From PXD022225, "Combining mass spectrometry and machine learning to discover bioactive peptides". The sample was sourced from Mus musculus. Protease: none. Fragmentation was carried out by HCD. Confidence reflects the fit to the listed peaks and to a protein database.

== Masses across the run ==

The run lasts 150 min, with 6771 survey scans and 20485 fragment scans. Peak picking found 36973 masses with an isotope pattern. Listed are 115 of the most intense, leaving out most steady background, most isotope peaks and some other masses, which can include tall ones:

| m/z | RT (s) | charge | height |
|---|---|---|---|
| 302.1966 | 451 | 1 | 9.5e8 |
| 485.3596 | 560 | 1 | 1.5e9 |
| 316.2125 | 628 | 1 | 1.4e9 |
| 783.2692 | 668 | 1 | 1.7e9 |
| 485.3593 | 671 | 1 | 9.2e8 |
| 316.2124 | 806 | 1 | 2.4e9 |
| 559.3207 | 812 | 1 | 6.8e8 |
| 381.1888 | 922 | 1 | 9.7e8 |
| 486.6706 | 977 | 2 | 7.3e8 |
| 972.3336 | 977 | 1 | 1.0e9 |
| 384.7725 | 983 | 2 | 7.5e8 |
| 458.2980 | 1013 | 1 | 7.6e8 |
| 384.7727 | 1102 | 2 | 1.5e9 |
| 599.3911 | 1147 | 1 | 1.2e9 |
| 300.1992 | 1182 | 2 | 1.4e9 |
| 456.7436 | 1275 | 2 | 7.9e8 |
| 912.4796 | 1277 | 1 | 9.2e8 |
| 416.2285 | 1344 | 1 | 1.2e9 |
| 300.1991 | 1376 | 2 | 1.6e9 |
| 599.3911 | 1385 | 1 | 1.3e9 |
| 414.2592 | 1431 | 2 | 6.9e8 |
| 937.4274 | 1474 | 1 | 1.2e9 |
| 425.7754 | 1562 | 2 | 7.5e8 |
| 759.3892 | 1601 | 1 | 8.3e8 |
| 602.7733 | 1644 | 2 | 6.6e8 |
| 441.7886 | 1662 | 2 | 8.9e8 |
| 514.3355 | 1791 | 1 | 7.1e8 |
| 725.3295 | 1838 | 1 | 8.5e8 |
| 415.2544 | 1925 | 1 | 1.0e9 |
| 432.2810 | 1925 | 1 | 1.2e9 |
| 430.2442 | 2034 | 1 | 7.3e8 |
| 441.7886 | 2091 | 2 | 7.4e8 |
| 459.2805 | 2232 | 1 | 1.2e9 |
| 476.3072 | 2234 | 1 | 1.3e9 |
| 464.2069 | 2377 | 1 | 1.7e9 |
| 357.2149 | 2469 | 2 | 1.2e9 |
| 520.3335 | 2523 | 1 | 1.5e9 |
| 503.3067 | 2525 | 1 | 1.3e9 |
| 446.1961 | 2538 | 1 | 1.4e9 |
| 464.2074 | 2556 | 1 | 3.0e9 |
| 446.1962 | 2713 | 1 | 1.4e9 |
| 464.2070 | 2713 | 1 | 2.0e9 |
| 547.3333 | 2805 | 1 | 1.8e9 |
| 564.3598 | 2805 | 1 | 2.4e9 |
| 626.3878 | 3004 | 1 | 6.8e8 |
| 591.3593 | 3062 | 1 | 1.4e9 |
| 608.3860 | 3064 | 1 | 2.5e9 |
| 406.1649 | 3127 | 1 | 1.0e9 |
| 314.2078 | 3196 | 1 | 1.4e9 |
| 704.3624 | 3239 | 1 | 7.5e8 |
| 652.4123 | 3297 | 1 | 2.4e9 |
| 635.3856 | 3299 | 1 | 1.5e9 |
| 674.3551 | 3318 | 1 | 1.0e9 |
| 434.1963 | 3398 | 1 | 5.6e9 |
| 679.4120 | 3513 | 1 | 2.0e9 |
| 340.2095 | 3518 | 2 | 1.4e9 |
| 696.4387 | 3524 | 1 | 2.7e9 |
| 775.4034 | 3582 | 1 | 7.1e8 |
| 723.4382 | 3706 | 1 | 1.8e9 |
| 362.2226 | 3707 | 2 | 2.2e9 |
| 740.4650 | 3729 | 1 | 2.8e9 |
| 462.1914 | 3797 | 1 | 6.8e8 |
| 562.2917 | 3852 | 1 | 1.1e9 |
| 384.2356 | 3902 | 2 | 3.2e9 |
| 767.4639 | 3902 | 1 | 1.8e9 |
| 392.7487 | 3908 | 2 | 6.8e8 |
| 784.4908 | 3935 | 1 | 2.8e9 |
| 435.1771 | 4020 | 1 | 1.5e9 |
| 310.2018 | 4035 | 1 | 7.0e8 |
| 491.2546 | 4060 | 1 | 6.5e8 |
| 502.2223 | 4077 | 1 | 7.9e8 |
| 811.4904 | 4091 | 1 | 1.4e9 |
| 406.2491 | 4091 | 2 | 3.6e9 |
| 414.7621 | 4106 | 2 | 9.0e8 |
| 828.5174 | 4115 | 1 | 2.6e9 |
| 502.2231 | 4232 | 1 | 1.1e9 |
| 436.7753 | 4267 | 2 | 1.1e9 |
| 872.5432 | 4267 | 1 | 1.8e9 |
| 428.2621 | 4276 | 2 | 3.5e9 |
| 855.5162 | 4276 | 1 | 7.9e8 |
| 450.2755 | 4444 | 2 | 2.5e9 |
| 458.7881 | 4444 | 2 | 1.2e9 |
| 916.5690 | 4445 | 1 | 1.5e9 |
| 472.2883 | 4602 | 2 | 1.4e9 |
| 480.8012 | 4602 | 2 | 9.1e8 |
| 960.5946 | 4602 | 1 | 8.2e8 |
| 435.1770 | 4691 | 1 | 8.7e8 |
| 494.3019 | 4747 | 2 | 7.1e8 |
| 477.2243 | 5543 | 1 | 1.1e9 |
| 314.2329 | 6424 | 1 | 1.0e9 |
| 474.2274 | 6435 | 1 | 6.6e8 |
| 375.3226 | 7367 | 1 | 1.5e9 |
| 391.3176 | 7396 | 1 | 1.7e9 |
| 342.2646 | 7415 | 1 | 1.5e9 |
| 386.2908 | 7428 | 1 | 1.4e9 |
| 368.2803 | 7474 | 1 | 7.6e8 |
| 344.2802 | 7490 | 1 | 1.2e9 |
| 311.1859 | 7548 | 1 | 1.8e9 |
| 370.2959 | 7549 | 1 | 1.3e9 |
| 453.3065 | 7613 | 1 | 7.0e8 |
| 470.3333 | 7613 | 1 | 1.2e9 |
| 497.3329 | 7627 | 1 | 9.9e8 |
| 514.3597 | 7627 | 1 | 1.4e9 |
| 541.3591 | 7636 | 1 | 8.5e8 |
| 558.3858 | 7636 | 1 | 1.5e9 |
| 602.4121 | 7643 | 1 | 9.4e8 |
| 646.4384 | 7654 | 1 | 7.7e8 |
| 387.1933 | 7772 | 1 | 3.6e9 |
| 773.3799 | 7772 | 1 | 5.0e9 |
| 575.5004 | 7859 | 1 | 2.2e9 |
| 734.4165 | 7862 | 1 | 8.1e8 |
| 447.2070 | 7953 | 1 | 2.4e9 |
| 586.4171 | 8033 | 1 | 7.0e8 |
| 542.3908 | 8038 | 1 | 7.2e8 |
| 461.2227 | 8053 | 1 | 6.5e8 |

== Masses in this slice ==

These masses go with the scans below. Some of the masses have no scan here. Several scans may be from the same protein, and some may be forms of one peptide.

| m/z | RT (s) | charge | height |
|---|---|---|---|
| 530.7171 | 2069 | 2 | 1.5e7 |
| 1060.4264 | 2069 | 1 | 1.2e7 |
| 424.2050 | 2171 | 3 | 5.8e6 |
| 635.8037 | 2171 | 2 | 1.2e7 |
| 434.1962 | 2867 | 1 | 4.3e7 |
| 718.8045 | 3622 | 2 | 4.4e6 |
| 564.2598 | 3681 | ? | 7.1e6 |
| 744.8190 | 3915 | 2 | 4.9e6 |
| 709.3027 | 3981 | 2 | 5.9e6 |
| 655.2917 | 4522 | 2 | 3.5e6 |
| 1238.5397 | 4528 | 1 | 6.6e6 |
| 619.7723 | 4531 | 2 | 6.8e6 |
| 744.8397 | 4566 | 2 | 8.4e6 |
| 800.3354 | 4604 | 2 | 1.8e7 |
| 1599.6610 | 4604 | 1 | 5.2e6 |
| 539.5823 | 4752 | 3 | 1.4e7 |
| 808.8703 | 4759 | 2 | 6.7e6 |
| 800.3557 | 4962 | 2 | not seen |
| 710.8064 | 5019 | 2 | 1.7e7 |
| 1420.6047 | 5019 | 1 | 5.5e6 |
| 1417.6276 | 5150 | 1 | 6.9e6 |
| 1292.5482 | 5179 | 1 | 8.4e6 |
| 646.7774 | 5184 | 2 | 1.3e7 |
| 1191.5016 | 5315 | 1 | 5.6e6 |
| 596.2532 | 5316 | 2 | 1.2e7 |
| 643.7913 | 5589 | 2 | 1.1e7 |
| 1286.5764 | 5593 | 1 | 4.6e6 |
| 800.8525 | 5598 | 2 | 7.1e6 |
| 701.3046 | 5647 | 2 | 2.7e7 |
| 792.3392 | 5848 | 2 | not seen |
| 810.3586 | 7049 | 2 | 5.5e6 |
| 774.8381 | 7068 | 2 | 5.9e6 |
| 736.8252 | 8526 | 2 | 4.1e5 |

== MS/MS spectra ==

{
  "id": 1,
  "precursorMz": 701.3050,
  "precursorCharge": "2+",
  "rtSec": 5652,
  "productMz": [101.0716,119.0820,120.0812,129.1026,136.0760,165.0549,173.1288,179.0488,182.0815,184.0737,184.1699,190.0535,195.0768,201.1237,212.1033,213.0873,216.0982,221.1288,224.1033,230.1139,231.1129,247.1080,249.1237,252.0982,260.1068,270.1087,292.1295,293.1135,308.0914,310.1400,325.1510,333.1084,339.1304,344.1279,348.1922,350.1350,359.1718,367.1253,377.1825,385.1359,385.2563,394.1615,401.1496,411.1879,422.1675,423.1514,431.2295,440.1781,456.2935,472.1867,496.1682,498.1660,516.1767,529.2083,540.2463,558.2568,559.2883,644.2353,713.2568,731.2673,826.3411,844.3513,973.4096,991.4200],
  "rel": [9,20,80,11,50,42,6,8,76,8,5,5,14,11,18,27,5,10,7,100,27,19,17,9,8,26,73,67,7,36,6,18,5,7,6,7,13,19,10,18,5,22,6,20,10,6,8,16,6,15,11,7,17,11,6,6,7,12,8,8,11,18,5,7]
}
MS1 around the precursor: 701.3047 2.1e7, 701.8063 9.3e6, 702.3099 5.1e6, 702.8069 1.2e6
Best candidate: DGPDMQSLFTQY
Estimated confidence: 99%
Peak assignments: 101.0716 [Q immonium]; 120.0812 [F immonium]; 136.0760 [Y immonium]; 173.1288 [internal-SL-CO]; 182.0815 [y1]; 201.1237 [internal-SL]; 212.1033 [internal-TQ-H2O]; 213.0873 [internal-PD]; 216.0982 [internal-QS]; 221.1288 [internal-FT-CO]; 230.1139 [internal-TQ]; 231.1129 [internal-FT-H2O]; 249.1237 [internal-FT]; 252.0982 [b3-H2O]; 260.1068 [internal-MQ]; 270.1087 [b3]; 292.1295 [y2-H2O]; 293.1135 [y2-NH3]; 310.1400 [y2]; 344.1279 [internal-PDM]; 348.1922 [internal-SLF]; 359.1718 [internal-FTQ-H2O]; 367.1253 [b4-H2O]; 377.1825 [internal-FTQ]; 385.1359 [b4]; 394.1615 [y3-NH3]; 401.1496 [internal-GPDM]; 411.1879 [y3]; 472.1867 [internal-PDMQ]; 498.1660 [b5-H2O]; 516.1767 [b5]; 540.2463 [y4-H2O]; 558.2568 [y4]; 644.2353 [b6]; 713.2568 [b7-H2O]; 731.2673 [b7]; 826.3411 [b8-H2O]; 844.3513 [b8]; 973.4096 [b9-H2O]; 991.4200 [b9]

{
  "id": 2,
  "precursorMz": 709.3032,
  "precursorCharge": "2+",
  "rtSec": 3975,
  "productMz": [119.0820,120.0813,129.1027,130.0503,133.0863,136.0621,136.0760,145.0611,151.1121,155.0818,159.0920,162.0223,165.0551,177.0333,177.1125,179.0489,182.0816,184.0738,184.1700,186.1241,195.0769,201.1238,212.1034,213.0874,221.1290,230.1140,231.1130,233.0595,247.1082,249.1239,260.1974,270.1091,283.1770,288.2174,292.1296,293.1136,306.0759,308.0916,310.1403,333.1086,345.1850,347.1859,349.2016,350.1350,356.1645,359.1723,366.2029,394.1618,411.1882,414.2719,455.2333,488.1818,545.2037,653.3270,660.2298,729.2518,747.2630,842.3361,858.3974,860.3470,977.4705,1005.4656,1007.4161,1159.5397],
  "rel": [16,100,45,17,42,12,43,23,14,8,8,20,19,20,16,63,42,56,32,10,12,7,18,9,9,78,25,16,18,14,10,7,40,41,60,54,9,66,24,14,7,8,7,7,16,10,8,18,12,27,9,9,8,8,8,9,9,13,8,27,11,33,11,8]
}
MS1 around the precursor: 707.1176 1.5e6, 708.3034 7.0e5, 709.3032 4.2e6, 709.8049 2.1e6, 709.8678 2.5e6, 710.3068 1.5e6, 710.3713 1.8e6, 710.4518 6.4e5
Against scan 1, this peptide measures about 16.00 Da heavier. The peaks in common include scan 1's b3, y1, y2 and y3. Moved by the same mass: that scan's b6 to 660.2298, b7 to 747.2630, b8 to 860.3470, b9 to 1007.4161.
Best candidate: DGPDM(ox)QSLFTQY
Estimated confidence: 98%
Peak assignments: 120.0813 [F immonium]; 136.0760 [Y immonium]; 145.0611 [a2]; 182.0816 [y1]; 270.1091 [b3]; 292.1296 [y2-H2O]; 293.1136 [y2-NH3]; 310.1403 [y2]; 394.1618 [y3-NH3]; 411.1882 [y3]; 488.1818 [internal-PDM(ox)Q]; 653.3270 [y5-H2O]; 660.2298 [b6]; 729.2518 [b7-H2O]; 747.2630 [b7]; 842.3361 [b8-H2O]; 860.3470 [b8]; 1007.4161 [b9]

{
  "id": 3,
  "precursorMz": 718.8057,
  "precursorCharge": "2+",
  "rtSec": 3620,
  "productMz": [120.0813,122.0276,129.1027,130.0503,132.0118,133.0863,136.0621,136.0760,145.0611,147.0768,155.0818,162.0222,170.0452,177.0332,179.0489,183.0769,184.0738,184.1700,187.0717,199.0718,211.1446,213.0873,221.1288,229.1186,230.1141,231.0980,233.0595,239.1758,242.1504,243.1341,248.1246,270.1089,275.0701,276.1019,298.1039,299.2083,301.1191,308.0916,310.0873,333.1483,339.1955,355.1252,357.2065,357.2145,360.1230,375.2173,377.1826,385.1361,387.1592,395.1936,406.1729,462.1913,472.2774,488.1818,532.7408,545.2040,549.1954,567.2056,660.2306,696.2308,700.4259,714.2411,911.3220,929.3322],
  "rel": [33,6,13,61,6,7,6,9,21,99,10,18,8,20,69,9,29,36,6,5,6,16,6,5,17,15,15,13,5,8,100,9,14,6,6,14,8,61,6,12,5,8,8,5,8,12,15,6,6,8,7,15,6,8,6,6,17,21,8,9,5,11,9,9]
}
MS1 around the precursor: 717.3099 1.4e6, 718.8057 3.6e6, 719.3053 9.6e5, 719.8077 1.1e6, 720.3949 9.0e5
Best candidate: (pyro)-QADGPDM(ox)QSLFTQ
Estimated confidence: 99%
Peak assignments: 120.0813 [F immonium]; 130.0503 [y1-NH3]; 147.0768 [y1]; 155.0818 [a2]; 183.0769 [b2]; 187.0717 [internal-AD]; 213.0873 [internal-PD]; 230.1141 [y2-H2O]; 231.0980 [y2-NH3]; 248.1246 [y2]; 270.1089 [a3]; 276.1019 [internal-M(ox)Q]; 298.1039 [b3]; 355.1252 [b4]; 360.1230 [internal-PDM(ox)]; 377.1826 [y3-H2O]; 385.1361 [internal-DGPD]; 395.1936 [y3]; 488.1818 [internal-PDM(ox)Q]; 549.1954 [b6-H2O]; 567.2056 [b6]; 696.2308 [b7-H2O]; 714.2411 [b7]; 911.3220 [b9-H2O]; 929.3322 [b9]

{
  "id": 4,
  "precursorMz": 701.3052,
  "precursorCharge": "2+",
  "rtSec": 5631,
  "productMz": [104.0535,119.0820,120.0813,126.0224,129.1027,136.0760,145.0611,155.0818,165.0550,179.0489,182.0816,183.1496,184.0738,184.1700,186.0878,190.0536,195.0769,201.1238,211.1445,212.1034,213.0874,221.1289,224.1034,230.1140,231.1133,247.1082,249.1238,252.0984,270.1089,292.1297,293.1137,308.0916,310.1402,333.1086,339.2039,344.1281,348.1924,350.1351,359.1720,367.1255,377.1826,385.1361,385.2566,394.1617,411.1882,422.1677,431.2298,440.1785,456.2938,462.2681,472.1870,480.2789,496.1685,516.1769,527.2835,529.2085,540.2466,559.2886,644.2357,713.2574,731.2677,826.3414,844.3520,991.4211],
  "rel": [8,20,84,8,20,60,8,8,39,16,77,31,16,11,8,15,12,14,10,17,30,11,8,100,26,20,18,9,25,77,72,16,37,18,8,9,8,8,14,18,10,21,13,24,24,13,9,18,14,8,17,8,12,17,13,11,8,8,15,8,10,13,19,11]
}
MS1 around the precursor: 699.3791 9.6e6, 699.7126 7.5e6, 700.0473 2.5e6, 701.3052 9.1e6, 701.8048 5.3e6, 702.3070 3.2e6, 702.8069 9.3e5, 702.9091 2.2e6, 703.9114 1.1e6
The same precursor as scan 1 and at about the same time. The peaks in common include that scan's b5, b6, b7, b8, b9, y1, y2 and y3.
Best candidate: DGPDMQSLFTQY
Estimated confidence: 98%
Peak assignments: 104.0535 [M immonium]; 120.0813 [F immonium]; 136.0760 [Y immonium]; 145.0611 [a2]; 155.0818 [internal-GP]; 182.0816 [y1]; 201.1238 [internal-SL]; 212.1034 [internal-TQ-H2O]; 213.0874 [internal-PD]; 221.1289 [internal-FT-CO]; 230.1140 [internal-TQ]; 231.1133 [internal-FT-H2O]; 249.1238 [internal-FT]; 252.0984 [b3-H2O]; 270.1089 [b3]; 292.1297 [y2-H2O]; 293.1137 [y2-NH3]; 310.1402 [y2]; 344.1281 [internal-PDM]; 348.1924 [internal-SLF]; 359.1720 [internal-FTQ-H2O]; 367.1255 [b4-H2O]; 377.1826 [internal-FTQ]; 385.1361 [b4]; 394.1617 [y3-NH3]; 411.1882 [y3]; 472.1870 [internal-PDMQ]; 516.1769 [b5]; 540.2466 [y4-H2O]; 644.2357 [b6]; 713.2574 [b7-H2O]; 731.2677 [b7]; 826.3414 [b8-H2O]; 844.3520 [b8]; 991.4211 [b9]

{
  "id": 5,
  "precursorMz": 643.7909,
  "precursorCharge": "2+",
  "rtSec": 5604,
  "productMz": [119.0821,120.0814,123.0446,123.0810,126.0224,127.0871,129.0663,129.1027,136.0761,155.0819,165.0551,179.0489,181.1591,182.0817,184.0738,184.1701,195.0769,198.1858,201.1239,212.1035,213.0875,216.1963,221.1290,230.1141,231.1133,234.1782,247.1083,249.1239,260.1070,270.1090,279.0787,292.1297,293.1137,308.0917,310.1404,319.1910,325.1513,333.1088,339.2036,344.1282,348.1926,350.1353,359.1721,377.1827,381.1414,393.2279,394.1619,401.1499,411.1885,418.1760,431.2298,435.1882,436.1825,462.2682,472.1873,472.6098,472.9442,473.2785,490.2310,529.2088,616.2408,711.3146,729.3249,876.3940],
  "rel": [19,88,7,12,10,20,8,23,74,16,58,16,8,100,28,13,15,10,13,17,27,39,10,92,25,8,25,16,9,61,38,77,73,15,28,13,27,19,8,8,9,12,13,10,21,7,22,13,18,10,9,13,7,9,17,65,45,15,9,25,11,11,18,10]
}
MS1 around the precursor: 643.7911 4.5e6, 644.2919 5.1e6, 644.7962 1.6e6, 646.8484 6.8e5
Relative to scan 1, this peptide measures about 115.03 Da lighter. Recurring here: scan 1's y1, y2 and y3. Moved by the same mass: that scan's b3 to 155.0819 (b2 here), b4 to 270.1090 (b3 here), b5 to 401.1499 (b4 here), b6 to 529.2088 (b5 here), b7 to 616.2408 (b6 here).
Best candidate: GPDMQSLFTQY
Estimated confidence: 99%
Peak assignments: 120.0814 [F immonium]; 127.0871 [a2]; 136.0761 [Y immonium]; 155.0819 [b2]; 182.0817 [y1]; 270.1090 [b3]; 292.1297 [y2-H2O]; 293.1137 [y2-NH3]; 310.1404 [y2]; 344.1282 [internal-PDM]; 348.1926 [internal-SLF]; 359.1721 [internal-FTQ-H2O]; 377.1827 [internal-FTQ]; 394.1619 [y3-NH3]; 401.1499 [b4]; 411.1885 [y3]; 472.1873 [internal-PDMQ]; 529.2088 [b5]; 616.2408 [b6]; 711.3146 [b7-H2O]; 729.3249 [b7]; 876.3940 [b8]

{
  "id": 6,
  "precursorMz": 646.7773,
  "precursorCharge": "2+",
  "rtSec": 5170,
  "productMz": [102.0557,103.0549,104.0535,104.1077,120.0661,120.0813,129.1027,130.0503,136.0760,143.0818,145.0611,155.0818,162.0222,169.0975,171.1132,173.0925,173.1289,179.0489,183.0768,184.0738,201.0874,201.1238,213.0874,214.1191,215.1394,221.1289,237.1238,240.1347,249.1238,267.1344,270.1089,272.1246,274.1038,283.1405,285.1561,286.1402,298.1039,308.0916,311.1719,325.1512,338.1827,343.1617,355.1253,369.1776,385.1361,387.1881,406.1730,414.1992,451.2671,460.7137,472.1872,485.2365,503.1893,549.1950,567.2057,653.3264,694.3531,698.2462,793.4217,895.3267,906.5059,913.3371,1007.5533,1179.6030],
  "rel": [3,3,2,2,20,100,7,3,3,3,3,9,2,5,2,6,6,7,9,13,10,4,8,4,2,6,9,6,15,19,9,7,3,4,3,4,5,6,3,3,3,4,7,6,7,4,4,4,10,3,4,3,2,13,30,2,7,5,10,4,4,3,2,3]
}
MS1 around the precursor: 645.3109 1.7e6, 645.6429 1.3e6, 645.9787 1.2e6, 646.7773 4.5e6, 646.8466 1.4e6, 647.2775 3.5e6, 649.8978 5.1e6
Relative to scan 3, the neutral mass is about 144.06 Da lighter. The peaks in common include scan 3's b2, b3, b4 and b6.
Best candidate: (pyro)-QADGPDMQSLFT
Estimated confidence: 99%
Peak assignments: 102.0557 [y1-H2O]; 104.0535 [M immonium]; 120.0661 [y1]; 120.0813 [F immonium]; 155.0818 [a2]; 173.1289 [internal-SL-CO]; 183.0768 [b2]; 201.1238 [internal-SL]; 213.0874 [internal-PD]; 249.1238 [y2-H2O]; 267.1344 [y2]; 270.1089 [a3]; 298.1039 [b3]; 355.1253 [b4]; 385.1361 [internal-DGPD]; 472.1872 [internal-PDMQ]; 549.1950 [b6-H2O]; 567.2057 [b6]; 698.2462 [b7]; 895.3267 [b9-H2O]; 913.3371 [b9]
Likely co-fragmented peptide: AEAAAAPAPAAGPGQMSFTFA (3+, m/z 645.31): 201.0874 [b2]; 237.1238 [y2]; 272.1246 [b3]; 343.1617 [b4]; 414.1992 [b5]; 485.2365 [b6]; 653.3264 [b8]

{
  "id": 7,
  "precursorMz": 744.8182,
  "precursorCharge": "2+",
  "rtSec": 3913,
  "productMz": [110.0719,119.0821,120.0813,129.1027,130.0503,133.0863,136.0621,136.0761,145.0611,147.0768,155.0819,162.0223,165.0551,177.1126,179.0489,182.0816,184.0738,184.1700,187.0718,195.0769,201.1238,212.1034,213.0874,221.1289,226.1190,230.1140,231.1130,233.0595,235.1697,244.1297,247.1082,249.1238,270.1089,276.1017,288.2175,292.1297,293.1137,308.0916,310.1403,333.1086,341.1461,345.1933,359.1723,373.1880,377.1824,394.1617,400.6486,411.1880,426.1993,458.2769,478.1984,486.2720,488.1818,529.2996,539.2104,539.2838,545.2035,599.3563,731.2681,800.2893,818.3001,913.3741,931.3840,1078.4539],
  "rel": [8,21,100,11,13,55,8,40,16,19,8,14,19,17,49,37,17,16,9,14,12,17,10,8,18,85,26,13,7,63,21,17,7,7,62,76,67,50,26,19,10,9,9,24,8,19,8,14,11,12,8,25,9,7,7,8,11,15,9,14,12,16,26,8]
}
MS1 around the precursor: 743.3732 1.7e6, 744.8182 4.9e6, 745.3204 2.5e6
Against scan 2, this peptide measures about 71.03 Da heavier. Recurring here: scan 2's y1, y2 and y3. Moved by the same mass: that scan's b3 to 341.1461 (b4 here), b6 to 731.2681 (b7 here), b7 to 818.3001 (b8 here), b8 to 931.3840 (b9 here), b9 to 1078.4539 (b10 here).
Best candidate: ADGPDM(ox)QSLFTQY
Estimated confidence: 99%
Peak assignments: 120.0813 [F immonium]; 136.0761 [Y immonium]; 182.0816 [y1]; 187.0718 [b2]; 270.1089 [internal-DGP]; 292.1297 [y2-H2O]; 293.1137 [y2-NH3]; 310.1403 [y2]; 341.1461 [b4]; 359.1723 [internal-FTQ-H2O]; 377.1824 [internal-FTQ]; 394.1617 [y3-NH3]; 411.1880 [y3]; 488.1818 [internal-PDM(ox)Q]; 539.2104 [b6-CH4SO]; 731.2681 [b7]; 800.2893 [b8-H2O]; 818.3001 [b8]; 913.3741 [b9-H2O]; 931.3840 [b9]; 1078.4539 [b10]

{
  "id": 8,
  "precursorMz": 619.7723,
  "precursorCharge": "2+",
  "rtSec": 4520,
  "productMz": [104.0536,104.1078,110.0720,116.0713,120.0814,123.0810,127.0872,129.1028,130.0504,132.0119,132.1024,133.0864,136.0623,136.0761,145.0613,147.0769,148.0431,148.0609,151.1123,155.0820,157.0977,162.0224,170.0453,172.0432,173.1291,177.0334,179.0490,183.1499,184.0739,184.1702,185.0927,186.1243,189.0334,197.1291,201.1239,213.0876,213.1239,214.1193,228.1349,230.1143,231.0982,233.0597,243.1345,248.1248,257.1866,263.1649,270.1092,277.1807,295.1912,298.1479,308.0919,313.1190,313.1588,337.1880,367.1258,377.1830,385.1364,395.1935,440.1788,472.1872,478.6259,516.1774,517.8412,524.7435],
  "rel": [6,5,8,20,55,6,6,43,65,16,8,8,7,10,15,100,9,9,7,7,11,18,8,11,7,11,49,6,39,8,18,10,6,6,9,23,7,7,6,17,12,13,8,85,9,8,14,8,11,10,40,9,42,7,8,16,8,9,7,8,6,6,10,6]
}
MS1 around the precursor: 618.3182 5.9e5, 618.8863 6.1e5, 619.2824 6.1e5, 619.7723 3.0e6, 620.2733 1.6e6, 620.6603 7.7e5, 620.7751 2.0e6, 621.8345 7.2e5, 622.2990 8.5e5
Relative to scan 1, this peptide measures about 163.07 Da lighter. Shared peaks include scan 1's b3, b4 and b5. Shifted by that mass: scan 1's y2 to 147.0769 (y1 here), y3 to 248.1248 (y2 here), y4 to 395.1935 (y3 here).
Best candidate: DGPDMQSLFTQ
Estimated confidence: 99%
Peak assignments: 104.0536 [M immonium]; 120.0814 [F immonium]; 130.0504 [y1-NH3]; 145.0613 [a2]; 147.0769 [y1]; 230.1143 [y2-H2O]; 231.0982 [y2-NH3]; 248.1248 [y2]; 270.1092 [b3]; 367.1258 [b4-H2O]; 377.1830 [y3-H2O]; 385.1364 [b4]; 395.1935 [y3]; 472.1872 [internal-PDMQ]; 516.1774 [b5]

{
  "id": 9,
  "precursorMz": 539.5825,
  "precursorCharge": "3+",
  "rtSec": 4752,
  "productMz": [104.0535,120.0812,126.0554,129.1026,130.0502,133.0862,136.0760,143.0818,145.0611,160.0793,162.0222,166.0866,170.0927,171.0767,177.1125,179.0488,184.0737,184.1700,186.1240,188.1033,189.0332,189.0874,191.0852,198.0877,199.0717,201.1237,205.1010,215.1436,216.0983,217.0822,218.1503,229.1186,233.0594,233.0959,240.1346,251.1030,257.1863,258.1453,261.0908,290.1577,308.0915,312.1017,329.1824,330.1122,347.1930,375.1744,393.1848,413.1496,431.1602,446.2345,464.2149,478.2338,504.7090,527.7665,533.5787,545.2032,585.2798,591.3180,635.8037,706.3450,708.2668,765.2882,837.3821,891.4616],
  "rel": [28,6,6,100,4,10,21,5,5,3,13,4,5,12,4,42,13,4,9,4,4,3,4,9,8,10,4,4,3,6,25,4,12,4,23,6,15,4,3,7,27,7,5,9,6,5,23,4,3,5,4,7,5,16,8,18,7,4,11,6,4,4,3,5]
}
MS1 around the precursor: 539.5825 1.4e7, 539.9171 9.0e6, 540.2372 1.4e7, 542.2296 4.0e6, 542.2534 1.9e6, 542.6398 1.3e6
Best candidate: QSMTDYGKDLMEKA
Estimated confidence: 99%
Peak assignments: 104.0535 [M immonium]; 136.0760 [Y immonium]; 188.1033 [a2]; 198.0877 [b2-H2O]; 199.0717 [b2-NH3]; 201.1237 [y2-NH3]; 216.0983 [b2]; 218.1503 [y2]; 329.1824 [y3-H2O]; 330.1122 [b3-NH3]; 347.1930 [y3]; 431.1602 [b4-NH3]; 446.2345 [y8^2]; 464.2149 [internal-DYGK]; 478.2338 [y4]; 504.7090 [b9-H2O^2]; 527.7665 [y9^2]; 533.5787 [p-H2O^3]; 545.2032 [b5-H2O]; 585.2798 [y10^2]; 591.3180 [y5]; 635.8037 [y11^2]; 706.3450 [y6]; 708.2668 [b6-H2O]; 765.2882 [b7-H2O]; 891.4616 [y8]

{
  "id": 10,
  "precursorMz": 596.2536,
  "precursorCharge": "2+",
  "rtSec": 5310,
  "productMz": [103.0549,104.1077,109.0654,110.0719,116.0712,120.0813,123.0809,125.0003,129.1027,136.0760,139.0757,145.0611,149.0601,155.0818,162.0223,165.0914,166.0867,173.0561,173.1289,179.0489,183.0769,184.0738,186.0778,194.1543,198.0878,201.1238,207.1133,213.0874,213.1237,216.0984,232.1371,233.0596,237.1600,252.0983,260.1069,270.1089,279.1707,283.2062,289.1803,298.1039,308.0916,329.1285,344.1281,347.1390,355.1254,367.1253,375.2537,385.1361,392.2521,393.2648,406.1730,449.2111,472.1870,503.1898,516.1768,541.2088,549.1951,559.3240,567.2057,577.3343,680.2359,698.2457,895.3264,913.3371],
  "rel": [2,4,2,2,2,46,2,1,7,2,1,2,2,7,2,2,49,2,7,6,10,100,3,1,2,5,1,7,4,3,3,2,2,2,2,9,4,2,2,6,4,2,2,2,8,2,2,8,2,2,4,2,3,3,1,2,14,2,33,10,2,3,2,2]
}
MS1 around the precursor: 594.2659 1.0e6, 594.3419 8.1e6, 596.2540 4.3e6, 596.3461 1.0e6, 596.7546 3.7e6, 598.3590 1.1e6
Against scan 6, this peptide measures about 101.05 Da lighter. Shared peaks include scan 6's b2, b3, b4, b6, b7 and b9. Shifted by that mass: that scan's y2 to 166.0867 (y1 here).
Best candidate: (pyro)-QADGPDMQSLF
Estimated confidence: 99%
Peak assignments: 120.0813 [F immonium]; 145.0611 [internal-DG-CO]; 155.0818 [a2]; 166.0867 [y1]; 173.0561 [internal-DG]; 173.1289 [internal-SL-CO]; 183.0769 [b2]; 198.0878 [internal-QS-H2O]; 201.1238 [internal-SL]; 213.0874 [internal-PD]; 216.0984 [internal-QS]; 260.1069 [internal-MQ]; 270.1089 [a3]; 279.1707 [y2]; 298.1039 [b3]; 329.1285 [internal-MQS-H2O]; 344.1281 [internal-PDM]; 347.1390 [internal-MQS]; 355.1254 [b4]; 385.1361 [internal-DGPD]; 472.1870 [internal-PDMQ]; 549.1951 [b6-H2O]; 567.2057 [b6]; 680.2359 [b7-H2O]; 698.2457 [b7]; 895.3264 [b9-H2O]; 913.3371 [b9]

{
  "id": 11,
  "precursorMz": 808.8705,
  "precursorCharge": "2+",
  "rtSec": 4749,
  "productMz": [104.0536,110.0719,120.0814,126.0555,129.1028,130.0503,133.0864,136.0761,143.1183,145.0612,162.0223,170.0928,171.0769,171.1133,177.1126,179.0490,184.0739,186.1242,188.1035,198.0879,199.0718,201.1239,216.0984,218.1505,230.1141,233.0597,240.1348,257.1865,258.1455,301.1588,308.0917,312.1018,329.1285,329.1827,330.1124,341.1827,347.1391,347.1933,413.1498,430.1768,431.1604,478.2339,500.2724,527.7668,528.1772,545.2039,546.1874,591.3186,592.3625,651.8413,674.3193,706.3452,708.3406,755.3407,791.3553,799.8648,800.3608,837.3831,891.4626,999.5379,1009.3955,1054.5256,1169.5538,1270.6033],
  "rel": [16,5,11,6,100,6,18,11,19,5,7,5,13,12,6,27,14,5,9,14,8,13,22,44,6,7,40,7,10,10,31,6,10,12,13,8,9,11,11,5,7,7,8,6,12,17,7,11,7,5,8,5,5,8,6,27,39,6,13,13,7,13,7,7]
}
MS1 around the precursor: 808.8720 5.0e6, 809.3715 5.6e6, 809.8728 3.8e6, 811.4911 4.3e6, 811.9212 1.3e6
Same neutral mass as scan 9, at another charge and at about the same time. Recurring here: scan 9's b2, y2, y3, y4, y5, y6, y8 and y9^2.
Best candidate: QSMTDYGKDLMEKA
Estimated confidence: 99%
Peak assignments: 104.0536 [M immonium]; 136.0761 [Y immonium]; 186.1242 [internal-GK]; 188.1035 [a2]; 198.0879 [b2-H2O]; 199.0718 [b2-NH3]; 201.1239 [y2-NH3]; 216.0984 [b2]; 218.1505 [y2]; 240.1348 [internal-EK-H2O]; 258.1455 [internal-EK]; 329.1285 [b3-H2O]; 329.1827 [y3-H2O]; 330.1124 [b3-NH3]; 347.1391 [b3]; 347.1933 [y3]; 430.1768 [b4-H2O]; 431.1604 [b4-NH3]; 478.2339 [y4]; 527.7668 [y9^2]; 545.2039 [b5-H2O]; 546.1874 [b5-NH3]; 591.3186 [y5]; 706.3452 [y6]; 755.3407 [b13-H2O^2]; 799.8648 [p-H2O^2]; 800.3608 [p-NH3^2]; 891.4626 [y8]; 1009.3955 [b9-NH3]; 1054.5256 [y9]; 1169.5538 [y10]; 1270.6033 [y11]

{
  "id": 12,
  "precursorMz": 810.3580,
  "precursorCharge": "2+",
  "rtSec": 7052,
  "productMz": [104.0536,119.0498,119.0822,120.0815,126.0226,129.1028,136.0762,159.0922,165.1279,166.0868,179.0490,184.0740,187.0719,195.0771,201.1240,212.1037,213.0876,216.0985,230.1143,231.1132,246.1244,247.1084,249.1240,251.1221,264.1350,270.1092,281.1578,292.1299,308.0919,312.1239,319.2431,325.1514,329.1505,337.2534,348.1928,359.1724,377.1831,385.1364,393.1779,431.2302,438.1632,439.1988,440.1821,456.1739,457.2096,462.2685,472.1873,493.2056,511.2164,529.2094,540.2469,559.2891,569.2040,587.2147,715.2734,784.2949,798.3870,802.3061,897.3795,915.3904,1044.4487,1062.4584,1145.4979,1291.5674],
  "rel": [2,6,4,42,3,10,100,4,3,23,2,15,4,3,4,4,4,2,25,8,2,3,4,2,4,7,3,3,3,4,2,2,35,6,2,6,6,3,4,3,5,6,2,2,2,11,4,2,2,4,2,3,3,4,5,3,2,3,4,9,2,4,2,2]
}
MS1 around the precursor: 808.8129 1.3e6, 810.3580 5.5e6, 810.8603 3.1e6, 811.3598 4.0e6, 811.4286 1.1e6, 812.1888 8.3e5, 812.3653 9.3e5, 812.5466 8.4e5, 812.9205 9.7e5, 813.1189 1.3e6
Best candidate: ADGPDMQSLFTQYF
Estimated confidence: 99%
Peak assignments: 104.0536 [M immonium]; 120.0815 [F immonium]; 136.0762 [Y immonium]; 166.0868 [y1]; 187.0719 [b2]; 201.1240 [internal-SL]; 212.1037 [internal-TQ-H2O]; 213.0876 [internal-PD]; 216.0985 [a3]; 230.1143 [internal-TQ]; 231.1132 [internal-FT-H2O]; 249.1240 [internal-FT]; 264.1350 [internal-QY-CO]; 270.1092 [internal-DGP]; 292.1299 [internal-QY]; 329.1505 [y2]; 348.1928 [internal-SLF]; 359.1724 [internal-FTQ-H2O]; 377.1831 [internal-FTQ]; 385.1364 [internal-DGPD]; 393.1779 [internal-TQY]; 438.1632 [b5-H2O]; 439.1988 [y3-H2O]; 440.1821 [y3-NH3]; 456.1739 [b5]; 457.2096 [y3]; 472.1873 [internal-PDMQ]; 540.2469 [y4-H2O]; 569.2040 [b6-H2O]; 587.2147 [b6]; 715.2734 [b7]; 784.2949 [b8-H2O]; 802.3061 [b8]; 897.3795 [b9-H2O]; 915.3904 [b9]; 1044.4487 [b10-H2O]; 1062.4584 [b10]; 1145.4979 [b11-H2O]; 1291.5674 [b12]

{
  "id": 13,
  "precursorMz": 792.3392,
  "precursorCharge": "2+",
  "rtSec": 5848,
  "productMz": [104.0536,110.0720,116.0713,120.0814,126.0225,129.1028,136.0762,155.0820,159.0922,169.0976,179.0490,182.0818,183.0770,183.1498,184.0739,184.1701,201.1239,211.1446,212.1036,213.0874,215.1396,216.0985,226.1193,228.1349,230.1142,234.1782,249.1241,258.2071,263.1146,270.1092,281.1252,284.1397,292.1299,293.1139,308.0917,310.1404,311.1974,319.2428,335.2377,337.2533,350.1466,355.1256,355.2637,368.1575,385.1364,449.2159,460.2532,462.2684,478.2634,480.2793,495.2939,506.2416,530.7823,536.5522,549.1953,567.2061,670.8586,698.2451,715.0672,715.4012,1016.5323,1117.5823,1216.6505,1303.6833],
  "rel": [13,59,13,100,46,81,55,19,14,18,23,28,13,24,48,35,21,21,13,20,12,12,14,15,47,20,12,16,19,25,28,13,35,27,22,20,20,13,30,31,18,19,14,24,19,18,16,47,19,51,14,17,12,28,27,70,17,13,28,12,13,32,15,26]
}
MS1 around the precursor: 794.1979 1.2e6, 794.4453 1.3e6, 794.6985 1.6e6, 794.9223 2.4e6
Compared with scan 6, the neutral mass is about 291.12 Da heavier. Shared peaks include scan 6's b2, b4, b6 and b7.
Best candidate: (pyro)-QADGPDMQSLFTQY
Estimated confidence: 90%
Peak assignments: 104.0536 [M immonium]; 120.0814 [F immonium]; 136.0762 [Y immonium]; 155.0820 [a2]; 182.0818 [y1]; 183.0770 [b2]; 270.1092 [a3]; 292.1299 [y2-H2O]; 293.1139 [y2-NH3]; 310.1404 [y2]; 355.1256 [b4]; 385.1364 [internal-DGPD]; 549.1953 [b6-H2O]; 567.2061 [b6]; 698.2451 [b7]

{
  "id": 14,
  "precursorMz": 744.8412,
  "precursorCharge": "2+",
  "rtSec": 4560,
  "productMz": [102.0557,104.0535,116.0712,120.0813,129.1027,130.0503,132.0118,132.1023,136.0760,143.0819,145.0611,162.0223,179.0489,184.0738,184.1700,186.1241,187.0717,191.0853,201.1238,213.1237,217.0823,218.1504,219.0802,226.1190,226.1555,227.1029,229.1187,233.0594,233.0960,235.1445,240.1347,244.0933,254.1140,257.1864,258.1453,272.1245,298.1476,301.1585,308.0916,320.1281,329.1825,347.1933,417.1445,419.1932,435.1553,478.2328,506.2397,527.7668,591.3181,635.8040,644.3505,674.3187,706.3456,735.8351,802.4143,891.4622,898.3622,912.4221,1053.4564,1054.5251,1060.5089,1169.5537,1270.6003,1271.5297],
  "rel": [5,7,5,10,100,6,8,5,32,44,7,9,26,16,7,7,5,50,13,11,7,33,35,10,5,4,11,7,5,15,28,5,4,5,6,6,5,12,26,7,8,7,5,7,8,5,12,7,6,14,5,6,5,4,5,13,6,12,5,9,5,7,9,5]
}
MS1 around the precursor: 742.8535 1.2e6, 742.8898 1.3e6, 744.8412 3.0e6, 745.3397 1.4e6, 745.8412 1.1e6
Relative to scan 9, this peptide measures about 128.06 Da lighter. Recurring here: that scan's y2, y3, y4, y5, y6, y8, y9^2 and y11^2.
Best candidate: SMTDYGKDLMEKA
Estimated confidence: 99%
Peak assignments: 102.0557 [E immonium]; 104.0535 [M immonium]; 136.0760 [Y immonium]; 191.0853 [a2]; 201.1238 [y2-NH3]; 218.1504 [y2]; 219.0802 [b2]; 320.1281 [b3]; 329.1825 [y3-H2O]; 347.1933 [y3]; 417.1445 [b4-H2O]; 435.1553 [b4]; 478.2328 [y4]; 527.7668 [y9^2]; 591.3181 [y5]; 635.8040 [y11^2]; 706.3456 [y6]; 735.8351 [p-H2O^2]; 891.4622 [y8]; 898.3622 [b8]; 1054.5251 [y9]; 1169.5537 [y10]; 1270.6003 [y11]; 1271.5297 [b11]

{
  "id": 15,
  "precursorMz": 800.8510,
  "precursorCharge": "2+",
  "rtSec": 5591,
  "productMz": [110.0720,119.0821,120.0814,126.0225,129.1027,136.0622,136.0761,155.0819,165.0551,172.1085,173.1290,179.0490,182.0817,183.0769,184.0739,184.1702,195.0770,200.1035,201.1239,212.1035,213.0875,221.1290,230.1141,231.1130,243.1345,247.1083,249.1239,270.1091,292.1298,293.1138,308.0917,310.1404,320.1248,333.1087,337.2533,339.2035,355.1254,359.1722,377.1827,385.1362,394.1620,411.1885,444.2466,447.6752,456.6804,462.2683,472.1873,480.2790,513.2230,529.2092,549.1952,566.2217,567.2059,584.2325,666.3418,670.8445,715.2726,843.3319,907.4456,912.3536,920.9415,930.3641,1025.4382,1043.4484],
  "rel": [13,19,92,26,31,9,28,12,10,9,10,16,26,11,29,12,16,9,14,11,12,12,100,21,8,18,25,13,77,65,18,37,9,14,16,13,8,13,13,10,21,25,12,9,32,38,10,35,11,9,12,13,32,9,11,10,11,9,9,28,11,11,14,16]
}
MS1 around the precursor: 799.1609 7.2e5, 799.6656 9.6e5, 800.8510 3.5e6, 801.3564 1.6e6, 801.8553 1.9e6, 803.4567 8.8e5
Compared with scan 13, this peptide measures about 17.02 Da heavier. Recurring here: that scan's y1 and y2. Shifted by that mass: scan 13's b2 to 200.1035, b6 to 584.2325, b7 to 715.2726.
Best candidate: QADGPDMQSLFTQY
Estimated confidence: 99%
Peak assignments: 120.0814 [F immonium]; 136.0761 [Y immonium]; 172.1085 [a2]; 182.0817 [y1]; 183.0769 [b2-NH3]; 200.1035 [b2]; 270.1091 [internal-DGP]; 292.1298 [y2-H2O]; 293.1138 [y2-NH3]; 310.1404 [y2]; 355.1254 [b4-NH3]; 359.1722 [internal-FTQ-H2O]; 377.1827 [internal-FTQ]; 385.1362 [internal-DGPD]; 394.1620 [y3-NH3]; 411.1885 [y3]; 472.1873 [internal-PDMQ]; 566.2217 [b6-H2O]; 567.2059 [b6-NH3]; 584.2325 [b6]; 715.2726 [b7]; 843.3319 [b8]; 912.3536 [b9-H2O]; 930.3641 [b9]; 1025.4382 [b10-H2O]; 1043.4484 [b10]

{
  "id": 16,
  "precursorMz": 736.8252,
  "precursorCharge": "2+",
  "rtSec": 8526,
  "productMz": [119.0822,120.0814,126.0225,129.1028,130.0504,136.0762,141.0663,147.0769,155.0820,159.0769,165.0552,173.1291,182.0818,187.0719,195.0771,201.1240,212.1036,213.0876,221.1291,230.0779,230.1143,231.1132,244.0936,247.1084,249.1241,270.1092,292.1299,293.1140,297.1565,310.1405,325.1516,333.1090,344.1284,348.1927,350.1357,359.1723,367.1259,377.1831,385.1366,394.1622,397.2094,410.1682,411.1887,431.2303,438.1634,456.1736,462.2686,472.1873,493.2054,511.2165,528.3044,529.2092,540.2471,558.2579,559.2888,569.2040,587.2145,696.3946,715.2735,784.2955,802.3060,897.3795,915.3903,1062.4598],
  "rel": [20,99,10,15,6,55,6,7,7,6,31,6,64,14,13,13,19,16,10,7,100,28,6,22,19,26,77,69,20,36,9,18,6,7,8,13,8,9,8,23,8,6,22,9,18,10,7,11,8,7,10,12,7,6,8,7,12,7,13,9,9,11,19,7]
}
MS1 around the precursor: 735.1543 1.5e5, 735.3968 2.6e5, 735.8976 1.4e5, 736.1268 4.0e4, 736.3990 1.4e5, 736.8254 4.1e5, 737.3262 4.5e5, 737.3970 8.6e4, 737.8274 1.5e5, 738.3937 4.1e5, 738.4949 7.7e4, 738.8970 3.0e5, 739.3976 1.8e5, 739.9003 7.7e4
Compared with scan 7, the neutral mass is about 15.99 Da lighter. The peaks in common include that scan's b2, y1, y2 and y3. Moved by the same mass: scan 7's b7 to 715.2735, b8 to 802.3060, b9 to 915.3903, b10 to 1062.4598.
Best candidate: ADGPDMQSLFTQY
Estimated confidence: 99%
Peak assignments: 120.0814 [F immonium]; 136.0762 [Y immonium]; 155.0820 [internal-GP]; 159.0769 [a2]; 173.1291 [internal-SL-CO]; 182.0818 [y1]; 187.0719 [b2]; 201.1240 [internal-SL]; 212.1036 [internal-TQ-H2O]; 213.0876 [internal-PD]; 221.1291 [internal-FT-CO]; 230.1143 [internal-TQ]; 231.1132 [internal-FT-H2O]; 244.0936 [b3]; 249.1241 [internal-FT]; 270.1092 [internal-DGP]; 292.1299 [y2-H2O]; 293.1140 [y2-NH3]; 310.1405 [y2]; 344.1284 [internal-PDM]; 348.1927 [internal-SLF]; 359.1723 [internal-FTQ-H2O]; 377.1831 [internal-FTQ]; 385.1366 [internal-DGPD]; 394.1622 [y3-NH3]; 411.1887 [y3]; 438.1634 [b5-H2O]; 456.1736 [b5]; 472.1873 [internal-PDMQ]; 540.2471 [y4-H2O]; 558.2579 [y4]; 569.2040 [b6-H2O]; 587.2145 [b6]; 715.2735 [b7]; 784.2955 [b8-H2O]; 802.3060 [b8]; 897.3795 [b9-H2O]; 915.3903 [b9]; 1062.4598 [b10]

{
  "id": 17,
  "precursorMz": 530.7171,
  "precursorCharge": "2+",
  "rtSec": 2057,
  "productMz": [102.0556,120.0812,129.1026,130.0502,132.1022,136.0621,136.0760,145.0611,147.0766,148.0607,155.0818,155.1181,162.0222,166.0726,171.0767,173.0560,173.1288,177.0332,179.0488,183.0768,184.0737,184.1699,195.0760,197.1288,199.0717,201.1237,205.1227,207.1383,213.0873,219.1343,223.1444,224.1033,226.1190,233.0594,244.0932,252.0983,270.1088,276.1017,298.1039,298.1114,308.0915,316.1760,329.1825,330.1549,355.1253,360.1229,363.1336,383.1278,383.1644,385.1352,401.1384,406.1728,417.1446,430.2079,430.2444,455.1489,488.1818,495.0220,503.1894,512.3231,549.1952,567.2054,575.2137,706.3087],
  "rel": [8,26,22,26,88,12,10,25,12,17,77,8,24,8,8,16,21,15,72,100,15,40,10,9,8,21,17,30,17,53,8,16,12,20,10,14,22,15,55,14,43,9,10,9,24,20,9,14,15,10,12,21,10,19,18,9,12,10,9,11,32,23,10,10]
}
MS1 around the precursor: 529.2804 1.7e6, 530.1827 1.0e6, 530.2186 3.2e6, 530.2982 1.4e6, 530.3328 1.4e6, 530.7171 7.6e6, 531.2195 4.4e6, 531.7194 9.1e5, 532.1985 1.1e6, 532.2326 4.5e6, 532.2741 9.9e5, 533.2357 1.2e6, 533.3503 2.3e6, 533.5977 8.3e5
Against scan 3, the neutral mass is about 376.18 Da lighter. Recurring here: scan 3's b2, b3, b4 and b6.
Best candidate: (pyro)-QADGPDM(ox)QSL
Estimated confidence: 99%
Peak assignments: 132.1022 [y1]; 155.0818 [a2]; 183.0768 [b2]; 201.1237 [y2-H2O]; 219.1343 [y2]; 244.0932 [internal-ADG]; 270.1088 [a3]; 298.1039 [b3]; 329.1825 [y3-H2O]; 355.1253 [b4]; 360.1229 [internal-PDM(ox)]; 363.1336 [internal-M(ox)QS]; 385.1352 [internal-DGPD]; 417.1446 [internal-GPDM(ox)]; 488.1818 [internal-PDM(ox)Q]; 549.1952 [b6-H2O]; 567.2054 [b6]; 575.2137 [internal-PDM(ox)QS]; 706.3087 [y6]

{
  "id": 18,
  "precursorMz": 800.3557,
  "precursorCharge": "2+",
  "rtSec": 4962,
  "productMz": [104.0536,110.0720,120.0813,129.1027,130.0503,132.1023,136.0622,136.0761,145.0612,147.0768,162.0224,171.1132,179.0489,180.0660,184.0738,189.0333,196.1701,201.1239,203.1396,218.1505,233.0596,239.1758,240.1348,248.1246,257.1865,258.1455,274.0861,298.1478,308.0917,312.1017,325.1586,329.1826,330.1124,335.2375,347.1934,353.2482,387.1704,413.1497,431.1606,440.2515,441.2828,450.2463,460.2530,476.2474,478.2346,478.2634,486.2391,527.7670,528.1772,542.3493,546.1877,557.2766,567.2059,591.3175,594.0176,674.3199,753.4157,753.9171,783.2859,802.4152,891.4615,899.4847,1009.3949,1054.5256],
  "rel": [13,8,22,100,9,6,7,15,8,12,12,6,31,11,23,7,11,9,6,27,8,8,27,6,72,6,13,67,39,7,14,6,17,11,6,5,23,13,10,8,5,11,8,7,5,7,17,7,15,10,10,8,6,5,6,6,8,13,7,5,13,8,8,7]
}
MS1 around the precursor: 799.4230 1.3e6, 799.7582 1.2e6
Relative to scan 9, the neutral mass is about 17.03 Da lighter. Recurring here: that scan's y2, y3, y4, y5, y8 and y9^2.
Best candidate: (pyro)-QSMTDYGKDLMEKA
Estimated confidence: 99%
Peak assignments: 104.0536 [M immonium]; 136.0761 [Y immonium]; 201.1239 [y2-NH3]; 218.1505 [y2]; 312.1017 [b3-H2O]; 329.1826 [y3-H2O]; 330.1124 [b3]; 347.1934 [y3]; 413.1497 [b4-H2O]; 431.1606 [b4]; 478.2346 [y4]; 527.7670 [y9^2]; 528.1772 [b5-H2O]; 546.1877 [b5]; 591.3175 [y5]; 891.4615 [y8]; 1009.3949 [b9]; 1054.5256 [y9]

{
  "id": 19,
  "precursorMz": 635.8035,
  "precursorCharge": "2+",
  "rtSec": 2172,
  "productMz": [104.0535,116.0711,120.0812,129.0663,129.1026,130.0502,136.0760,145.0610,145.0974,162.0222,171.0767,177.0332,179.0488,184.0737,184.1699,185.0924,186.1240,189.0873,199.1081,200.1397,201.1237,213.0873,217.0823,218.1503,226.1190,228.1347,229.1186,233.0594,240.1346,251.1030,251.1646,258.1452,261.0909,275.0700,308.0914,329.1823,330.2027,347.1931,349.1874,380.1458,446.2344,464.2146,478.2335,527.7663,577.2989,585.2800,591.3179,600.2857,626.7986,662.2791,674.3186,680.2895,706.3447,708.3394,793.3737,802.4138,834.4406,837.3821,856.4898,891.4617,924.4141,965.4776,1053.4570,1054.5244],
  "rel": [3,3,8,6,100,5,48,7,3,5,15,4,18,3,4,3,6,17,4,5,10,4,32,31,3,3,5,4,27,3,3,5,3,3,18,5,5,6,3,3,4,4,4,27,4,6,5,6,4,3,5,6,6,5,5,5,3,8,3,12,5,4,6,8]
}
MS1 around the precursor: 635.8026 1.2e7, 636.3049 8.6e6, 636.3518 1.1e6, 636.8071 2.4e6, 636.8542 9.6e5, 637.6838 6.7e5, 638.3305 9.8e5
Compared with scan 14, this peptide measures about 218.08 Da lighter. Recurring here: that scan's y2, y3, y4, y5, y6, y8, y9 and y9^2. Moved by the same mass: scan 14's b4 to 217.0823 (b2 here), b8 to 680.2895 (b6 here), b11 to 1053.4570 (b9 here).
Best candidate: TDYGKDLMEKA
Estimated confidence: 99%
Peak assignments: 104.0535 [M immonium]; 136.0760 [Y immonium]; 186.1240 [internal-GK]; 189.0873 [a2]; 200.1397 [y2-H2O]; 201.1237 [y2-NH3]; 217.0823 [b2]; 218.1503 [y2]; 229.1186 [internal-DL]; 240.1346 [internal-EK-H2O]; 258.1452 [internal-EK]; 261.0909 [internal-ME]; 329.1823 [y3-H2O]; 347.1931 [y3]; 349.1874 [internal-YGK]; 380.1458 [b3]; 446.2344 [y8^2]; 464.2146 [internal-DYGK]; 478.2335 [y4]; 527.7663 [y9^2]; 585.2800 [y10^2]; 591.3179 [y5]; 626.7986 [p-H2O^2]; 662.2791 [b6-H2O]; 680.2895 [b6]; 706.3447 [y6]; 793.3737 [b7]; 834.4406 [y7]; 891.4617 [y8]; 924.4141 [b8]; 1053.4570 [b9]; 1054.5244 [y9]

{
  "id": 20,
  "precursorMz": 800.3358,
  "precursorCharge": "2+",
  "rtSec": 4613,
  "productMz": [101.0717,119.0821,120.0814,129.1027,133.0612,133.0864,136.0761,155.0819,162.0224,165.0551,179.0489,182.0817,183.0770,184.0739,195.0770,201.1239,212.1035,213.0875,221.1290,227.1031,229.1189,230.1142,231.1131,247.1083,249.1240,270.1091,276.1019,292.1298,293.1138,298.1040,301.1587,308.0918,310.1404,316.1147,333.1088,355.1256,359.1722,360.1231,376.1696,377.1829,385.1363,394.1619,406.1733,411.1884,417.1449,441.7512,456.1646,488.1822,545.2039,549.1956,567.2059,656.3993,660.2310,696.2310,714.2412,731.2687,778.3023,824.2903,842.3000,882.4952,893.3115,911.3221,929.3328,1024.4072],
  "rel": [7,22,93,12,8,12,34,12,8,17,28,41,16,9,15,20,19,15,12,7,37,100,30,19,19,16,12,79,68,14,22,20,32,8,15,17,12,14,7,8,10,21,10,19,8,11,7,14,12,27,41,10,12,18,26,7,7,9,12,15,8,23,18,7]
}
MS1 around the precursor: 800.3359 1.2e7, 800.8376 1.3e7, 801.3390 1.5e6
Compared with scan 13, this peptide measures about 15.99 Da heavier. The peaks in common include scan 13's b2, b4, b6, y1 and y2. Shifted by that mass: that scan's b7 to 714.2412.
Best candidate: (pyro)-QADGPDM(ox)QSLFTQY
Estimated confidence: 99%
Peak assignments: 101.0717 [Q immonium]; 120.0814 [F immonium]; 136.0761 [Y immonium]; 155.0819 [a2]; 182.0817 [y1]; 183.0770 [b2]; 201.1239 [internal-SL]; 212.1035 [internal-TQ-H2O]; 213.0875 [internal-PD]; 221.1290 [internal-FT-CO]; 230.1142 [internal-TQ]; 231.1131 [internal-FT-H2O]; 249.1240 [internal-FT]; 270.1091 [a3]; 276.1019 [internal-M(ox)Q]; 292.1298 [y2-H2O]; 293.1138 [y2-NH3]; 298.1040 [b3]; 310.1404 [y2]; 355.1256 [b4]; 359.1722 [internal-FTQ-H2O]; 360.1231 [internal-PDM(ox)]; 377.1829 [internal-FTQ]; 385.1363 [internal-DGPD]; 394.1619 [y3-NH3]; 411.1884 [y3]; 417.1449 [internal-GPDM(ox)]; 488.1822 [internal-PDM(ox)Q]; 549.1956 [b6-H2O]; 567.2059 [b6]; 696.2310 [b7-H2O]; 714.2412 [b7]; 778.3023 [b8-CH4SO]; 824.2903 [b8-H2O]; 842.3000 [b8]; 911.3221 [b9-H2O]; 929.3328 [b9]; 1024.4072 [b10-H2O]

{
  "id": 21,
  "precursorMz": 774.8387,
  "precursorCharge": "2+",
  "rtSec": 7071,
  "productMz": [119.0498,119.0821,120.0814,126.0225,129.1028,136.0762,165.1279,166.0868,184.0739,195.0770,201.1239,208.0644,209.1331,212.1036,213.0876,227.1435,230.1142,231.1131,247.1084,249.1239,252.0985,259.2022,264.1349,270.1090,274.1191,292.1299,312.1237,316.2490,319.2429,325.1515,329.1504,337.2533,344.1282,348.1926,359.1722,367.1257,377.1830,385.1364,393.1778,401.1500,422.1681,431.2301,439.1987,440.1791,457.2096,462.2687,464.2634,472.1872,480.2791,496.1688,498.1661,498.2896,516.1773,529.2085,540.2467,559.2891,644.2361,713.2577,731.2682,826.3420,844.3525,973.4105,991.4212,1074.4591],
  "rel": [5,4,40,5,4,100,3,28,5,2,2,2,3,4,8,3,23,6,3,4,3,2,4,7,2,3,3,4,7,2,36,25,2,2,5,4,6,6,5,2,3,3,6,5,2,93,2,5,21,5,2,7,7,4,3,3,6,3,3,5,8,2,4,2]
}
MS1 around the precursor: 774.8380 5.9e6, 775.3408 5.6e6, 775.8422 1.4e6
Compared with scan 12, this peptide measures about 71.04 Da lighter. The peaks in common include scan 12's y1, y2 and y3. Shifted by that mass: scan 12's b5 to 385.1364 (b4 here), b6 to 516.1773 (b5 here), b7 to 644.2361 (b6 here), b8 to 731.2682 (b7 here), b9 to 844.3525 (b8 here).
Best candidate: DGPDMQSLFTQYF
Estimated confidence: 98%
Peak assignments: 120.0814 [F immonium]; 136.0762 [Y immonium]; 166.0868 [y1]; 201.1239 [internal-SL]; 212.1036 [internal-TQ-H2O]; 213.0876 [internal-PD]; 230.1142 [internal-TQ]; 231.1131 [internal-FT-H2O]; 249.1239 [internal-FT]; 252.0985 [b3-H2O]; 264.1349 [internal-QY-CO]; 270.1090 [b3]; 292.1299 [internal-QY]; 329.1504 [y2]; 344.1282 [internal-PDM]; 348.1926 [internal-SLF]; 359.1722 [internal-FTQ-H2O]; 367.1257 [b4-H2O]; 377.1830 [internal-FTQ]; 385.1364 [b4]; 393.1778 [internal-TQY]; 401.1500 [internal-GPDM]; 439.1987 [y3-H2O]; 440.1791 [y3-NH3]; 457.2096 [y3]; 472.1872 [internal-PDMQ]; 498.1661 [b5-H2O]; 516.1773 [b5]; 540.2467 [y4-H2O]; 644.2361 [b6]; 713.2577 [b7-H2O]; 731.2682 [b7]; 826.3420 [b8-H2O]; 844.3525 [b8]; 973.4105 [b9-H2O]; 991.4212 [b9]; 1074.4591 [b10-H2O]

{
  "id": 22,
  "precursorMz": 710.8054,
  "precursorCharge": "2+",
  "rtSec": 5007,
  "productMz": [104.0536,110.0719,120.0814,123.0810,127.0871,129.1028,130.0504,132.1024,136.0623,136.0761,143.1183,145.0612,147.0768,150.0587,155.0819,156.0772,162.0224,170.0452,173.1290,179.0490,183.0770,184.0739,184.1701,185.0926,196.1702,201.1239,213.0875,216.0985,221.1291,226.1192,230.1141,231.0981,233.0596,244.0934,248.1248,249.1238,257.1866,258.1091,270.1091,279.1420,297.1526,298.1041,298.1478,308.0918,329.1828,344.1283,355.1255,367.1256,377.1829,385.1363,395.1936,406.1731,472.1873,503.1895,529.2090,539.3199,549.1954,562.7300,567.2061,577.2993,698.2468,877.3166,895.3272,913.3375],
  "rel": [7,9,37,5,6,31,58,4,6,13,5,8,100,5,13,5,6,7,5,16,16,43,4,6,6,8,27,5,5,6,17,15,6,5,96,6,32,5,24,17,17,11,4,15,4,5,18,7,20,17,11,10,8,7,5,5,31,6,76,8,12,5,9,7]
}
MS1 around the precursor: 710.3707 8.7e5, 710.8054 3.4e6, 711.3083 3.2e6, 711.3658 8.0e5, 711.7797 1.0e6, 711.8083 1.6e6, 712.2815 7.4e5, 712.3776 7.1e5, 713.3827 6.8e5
Compared with scan 3, the neutral mass is about 16.00 Da lighter. Shared peaks include that scan's b2, b3, b4, b6, y1, y2 and y3. Moved by the same mass: that scan's b7 to 698.2468, b9 to 913.3375.
Best candidate: (pyro)-QADGPDMQSLFTQ
Estimated confidence: 99%
Peak assignments: 104.0536 [M immonium]; 120.0814 [F immonium]; 130.0504 [y1-NH3]; 147.0768 [y1]; 155.0819 [a2]; 173.1290 [internal-SL-CO]; 183.0770 [b2]; 185.0926 [internal-PD-CO]; 201.1239 [internal-SL]; 213.0875 [internal-PD]; 216.0985 [internal-QS]; 221.1291 [internal-FT-CO]; 230.1141 [y2-H2O]; 231.0981 [y2-NH3]; 244.0934 [internal-ADG]; 248.1248 [y2]; 249.1238 [internal-FT]; 270.1091 [a3]; 298.1041 [b3]; 329.1828 [internal-QSL]; 344.1283 [internal-PDM]; 355.1255 [b4]; 377.1829 [y3-H2O]; 385.1363 [internal-DGPD]; 395.1936 [y3]; 472.1873 [internal-PDMQ]; 549.1954 [b6-H2O]; 567.2061 [b6]; 577.2993 [y5-H2O]; 698.2468 [b7]; 895.3272 [b9-H2O]; 913.3375 [b9]

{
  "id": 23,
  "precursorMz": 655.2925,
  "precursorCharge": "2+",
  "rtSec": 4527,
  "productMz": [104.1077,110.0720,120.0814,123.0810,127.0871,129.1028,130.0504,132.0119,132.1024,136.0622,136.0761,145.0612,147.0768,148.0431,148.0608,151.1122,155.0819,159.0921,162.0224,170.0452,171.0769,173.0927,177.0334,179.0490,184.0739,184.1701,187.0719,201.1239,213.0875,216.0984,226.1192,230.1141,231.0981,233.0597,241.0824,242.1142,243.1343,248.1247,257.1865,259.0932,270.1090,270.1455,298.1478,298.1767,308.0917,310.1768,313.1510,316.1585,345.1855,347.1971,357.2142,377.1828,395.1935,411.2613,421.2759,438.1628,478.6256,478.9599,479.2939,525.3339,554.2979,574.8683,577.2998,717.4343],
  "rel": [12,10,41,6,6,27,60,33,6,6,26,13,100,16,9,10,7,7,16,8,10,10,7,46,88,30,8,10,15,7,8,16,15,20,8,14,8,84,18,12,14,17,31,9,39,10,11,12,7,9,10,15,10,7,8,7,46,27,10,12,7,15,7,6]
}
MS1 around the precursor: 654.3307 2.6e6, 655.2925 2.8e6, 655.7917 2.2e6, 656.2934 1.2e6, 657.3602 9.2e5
Relative to scan 8, this peptide measures about 71.04 Da heavier. Recurring here: scan 8's y1, y2 and y3.
Best candidate: ADGPDMQSLFTQ
Estimated confidence: 90%
Peak assignments: 120.0814 [F immonium]; 130.0504 [y1-NH3]; 147.0768 [y1]; 187.0719 [b2]; 216.0984 [a3]; 230.1141 [y2-H2O]; 231.0981 [y2-NH3]; 248.1247 [y2]; 270.1090 [internal-DGP]; 377.1828 [y3-H2O]; 395.1935 [y3]; 438.1628 [b5-H2O]; 577.2998 [y5-H2O]

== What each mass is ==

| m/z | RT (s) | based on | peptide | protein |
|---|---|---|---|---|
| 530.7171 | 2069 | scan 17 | (pyro)-QADGPDM(ox)QSL | Apoa2 |
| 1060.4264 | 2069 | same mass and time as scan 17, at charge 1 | (pyro)-QADGPDM(ox)QSL | Apoa2 |
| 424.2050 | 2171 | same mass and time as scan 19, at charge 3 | TDYGKDLMEKA | Apoa2 |
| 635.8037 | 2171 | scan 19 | TDYGKDLMEKA | Apoa2 |
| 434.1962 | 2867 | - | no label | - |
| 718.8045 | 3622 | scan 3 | (pyro)-QADGPDM(ox)QSLFTQ | Apoa2 |
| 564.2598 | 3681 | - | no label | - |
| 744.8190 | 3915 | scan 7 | ADGPDM(ox)QSLFTQY | Apoa2 |
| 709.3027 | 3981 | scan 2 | DGPDM(ox)QSLFTQY | Apoa2 |
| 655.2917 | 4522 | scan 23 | ADGPDMQSLFTQ | Apoa2 |
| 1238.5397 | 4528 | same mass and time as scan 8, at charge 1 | DGPDMQSLFTQ | Apoa2 |
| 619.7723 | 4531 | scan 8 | DGPDMQSLFTQ | Apoa2 |
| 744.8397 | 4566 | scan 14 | SMTDYGKDLMEKA | Apoa2 |
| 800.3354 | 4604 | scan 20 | (pyro)-QADGPDM(ox)QSLFTQY | Apoa2 |
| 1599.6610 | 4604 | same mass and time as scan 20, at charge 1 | (pyro)-QADGPDM(ox)QSLFTQY | Apoa2 |
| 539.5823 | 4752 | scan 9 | QSMTDYGKDLMEKA | Apoa2 |
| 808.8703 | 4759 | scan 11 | QSMTDYGKDLMEKA | Apoa2 |
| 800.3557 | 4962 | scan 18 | (pyro)-QSMTDYGKDLMEKA | Apoa2 |
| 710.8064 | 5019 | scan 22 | (pyro)-QADGPDMQSLFTQ | Apoa2 |
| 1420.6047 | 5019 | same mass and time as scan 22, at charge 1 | (pyro)-QADGPDMQSLFTQ | Apoa2 |
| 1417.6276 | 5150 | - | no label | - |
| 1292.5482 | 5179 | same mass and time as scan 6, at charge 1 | (pyro)-QADGPDMQSLFT | Apoa2 |
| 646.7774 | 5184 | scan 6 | (pyro)-QADGPDMQSLFT | Apoa2 |
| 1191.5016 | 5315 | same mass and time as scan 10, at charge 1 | (pyro)-QADGPDMQSLF | Apoa2 |
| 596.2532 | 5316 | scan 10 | (pyro)-QADGPDMQSLF | Apoa2 |
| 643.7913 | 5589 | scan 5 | GPDMQSLFTQY | Apoa2 |
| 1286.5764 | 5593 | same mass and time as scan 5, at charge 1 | GPDMQSLFTQY | Apoa2 |
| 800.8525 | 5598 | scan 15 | QADGPDMQSLFTQY | Apoa2 |
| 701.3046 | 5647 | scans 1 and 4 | DGPDMQSLFTQY | Apoa2 |
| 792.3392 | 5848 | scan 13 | (pyro)-QADGPDMQSLFTQY | Apoa2 |
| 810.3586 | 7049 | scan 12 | ADGPDMQSLFTQYF | Apoa2 |
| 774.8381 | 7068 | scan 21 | DGPDMQSLFTQYF | Apoa2 |
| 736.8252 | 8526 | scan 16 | ADGPDMQSLFTQY | Apoa2 |

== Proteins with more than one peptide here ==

- Scans 1, 2, 3, 4, 5, 6, 7, 8, 9, 10, 11, 12, 13, 14, 15, 16, 17, 18, 19, 20, 21, 22 and 23: 15 peptides of Apolipoprotein A-II (Apoa2, P09813). These scans cover residues 24-52 of its 102 residues.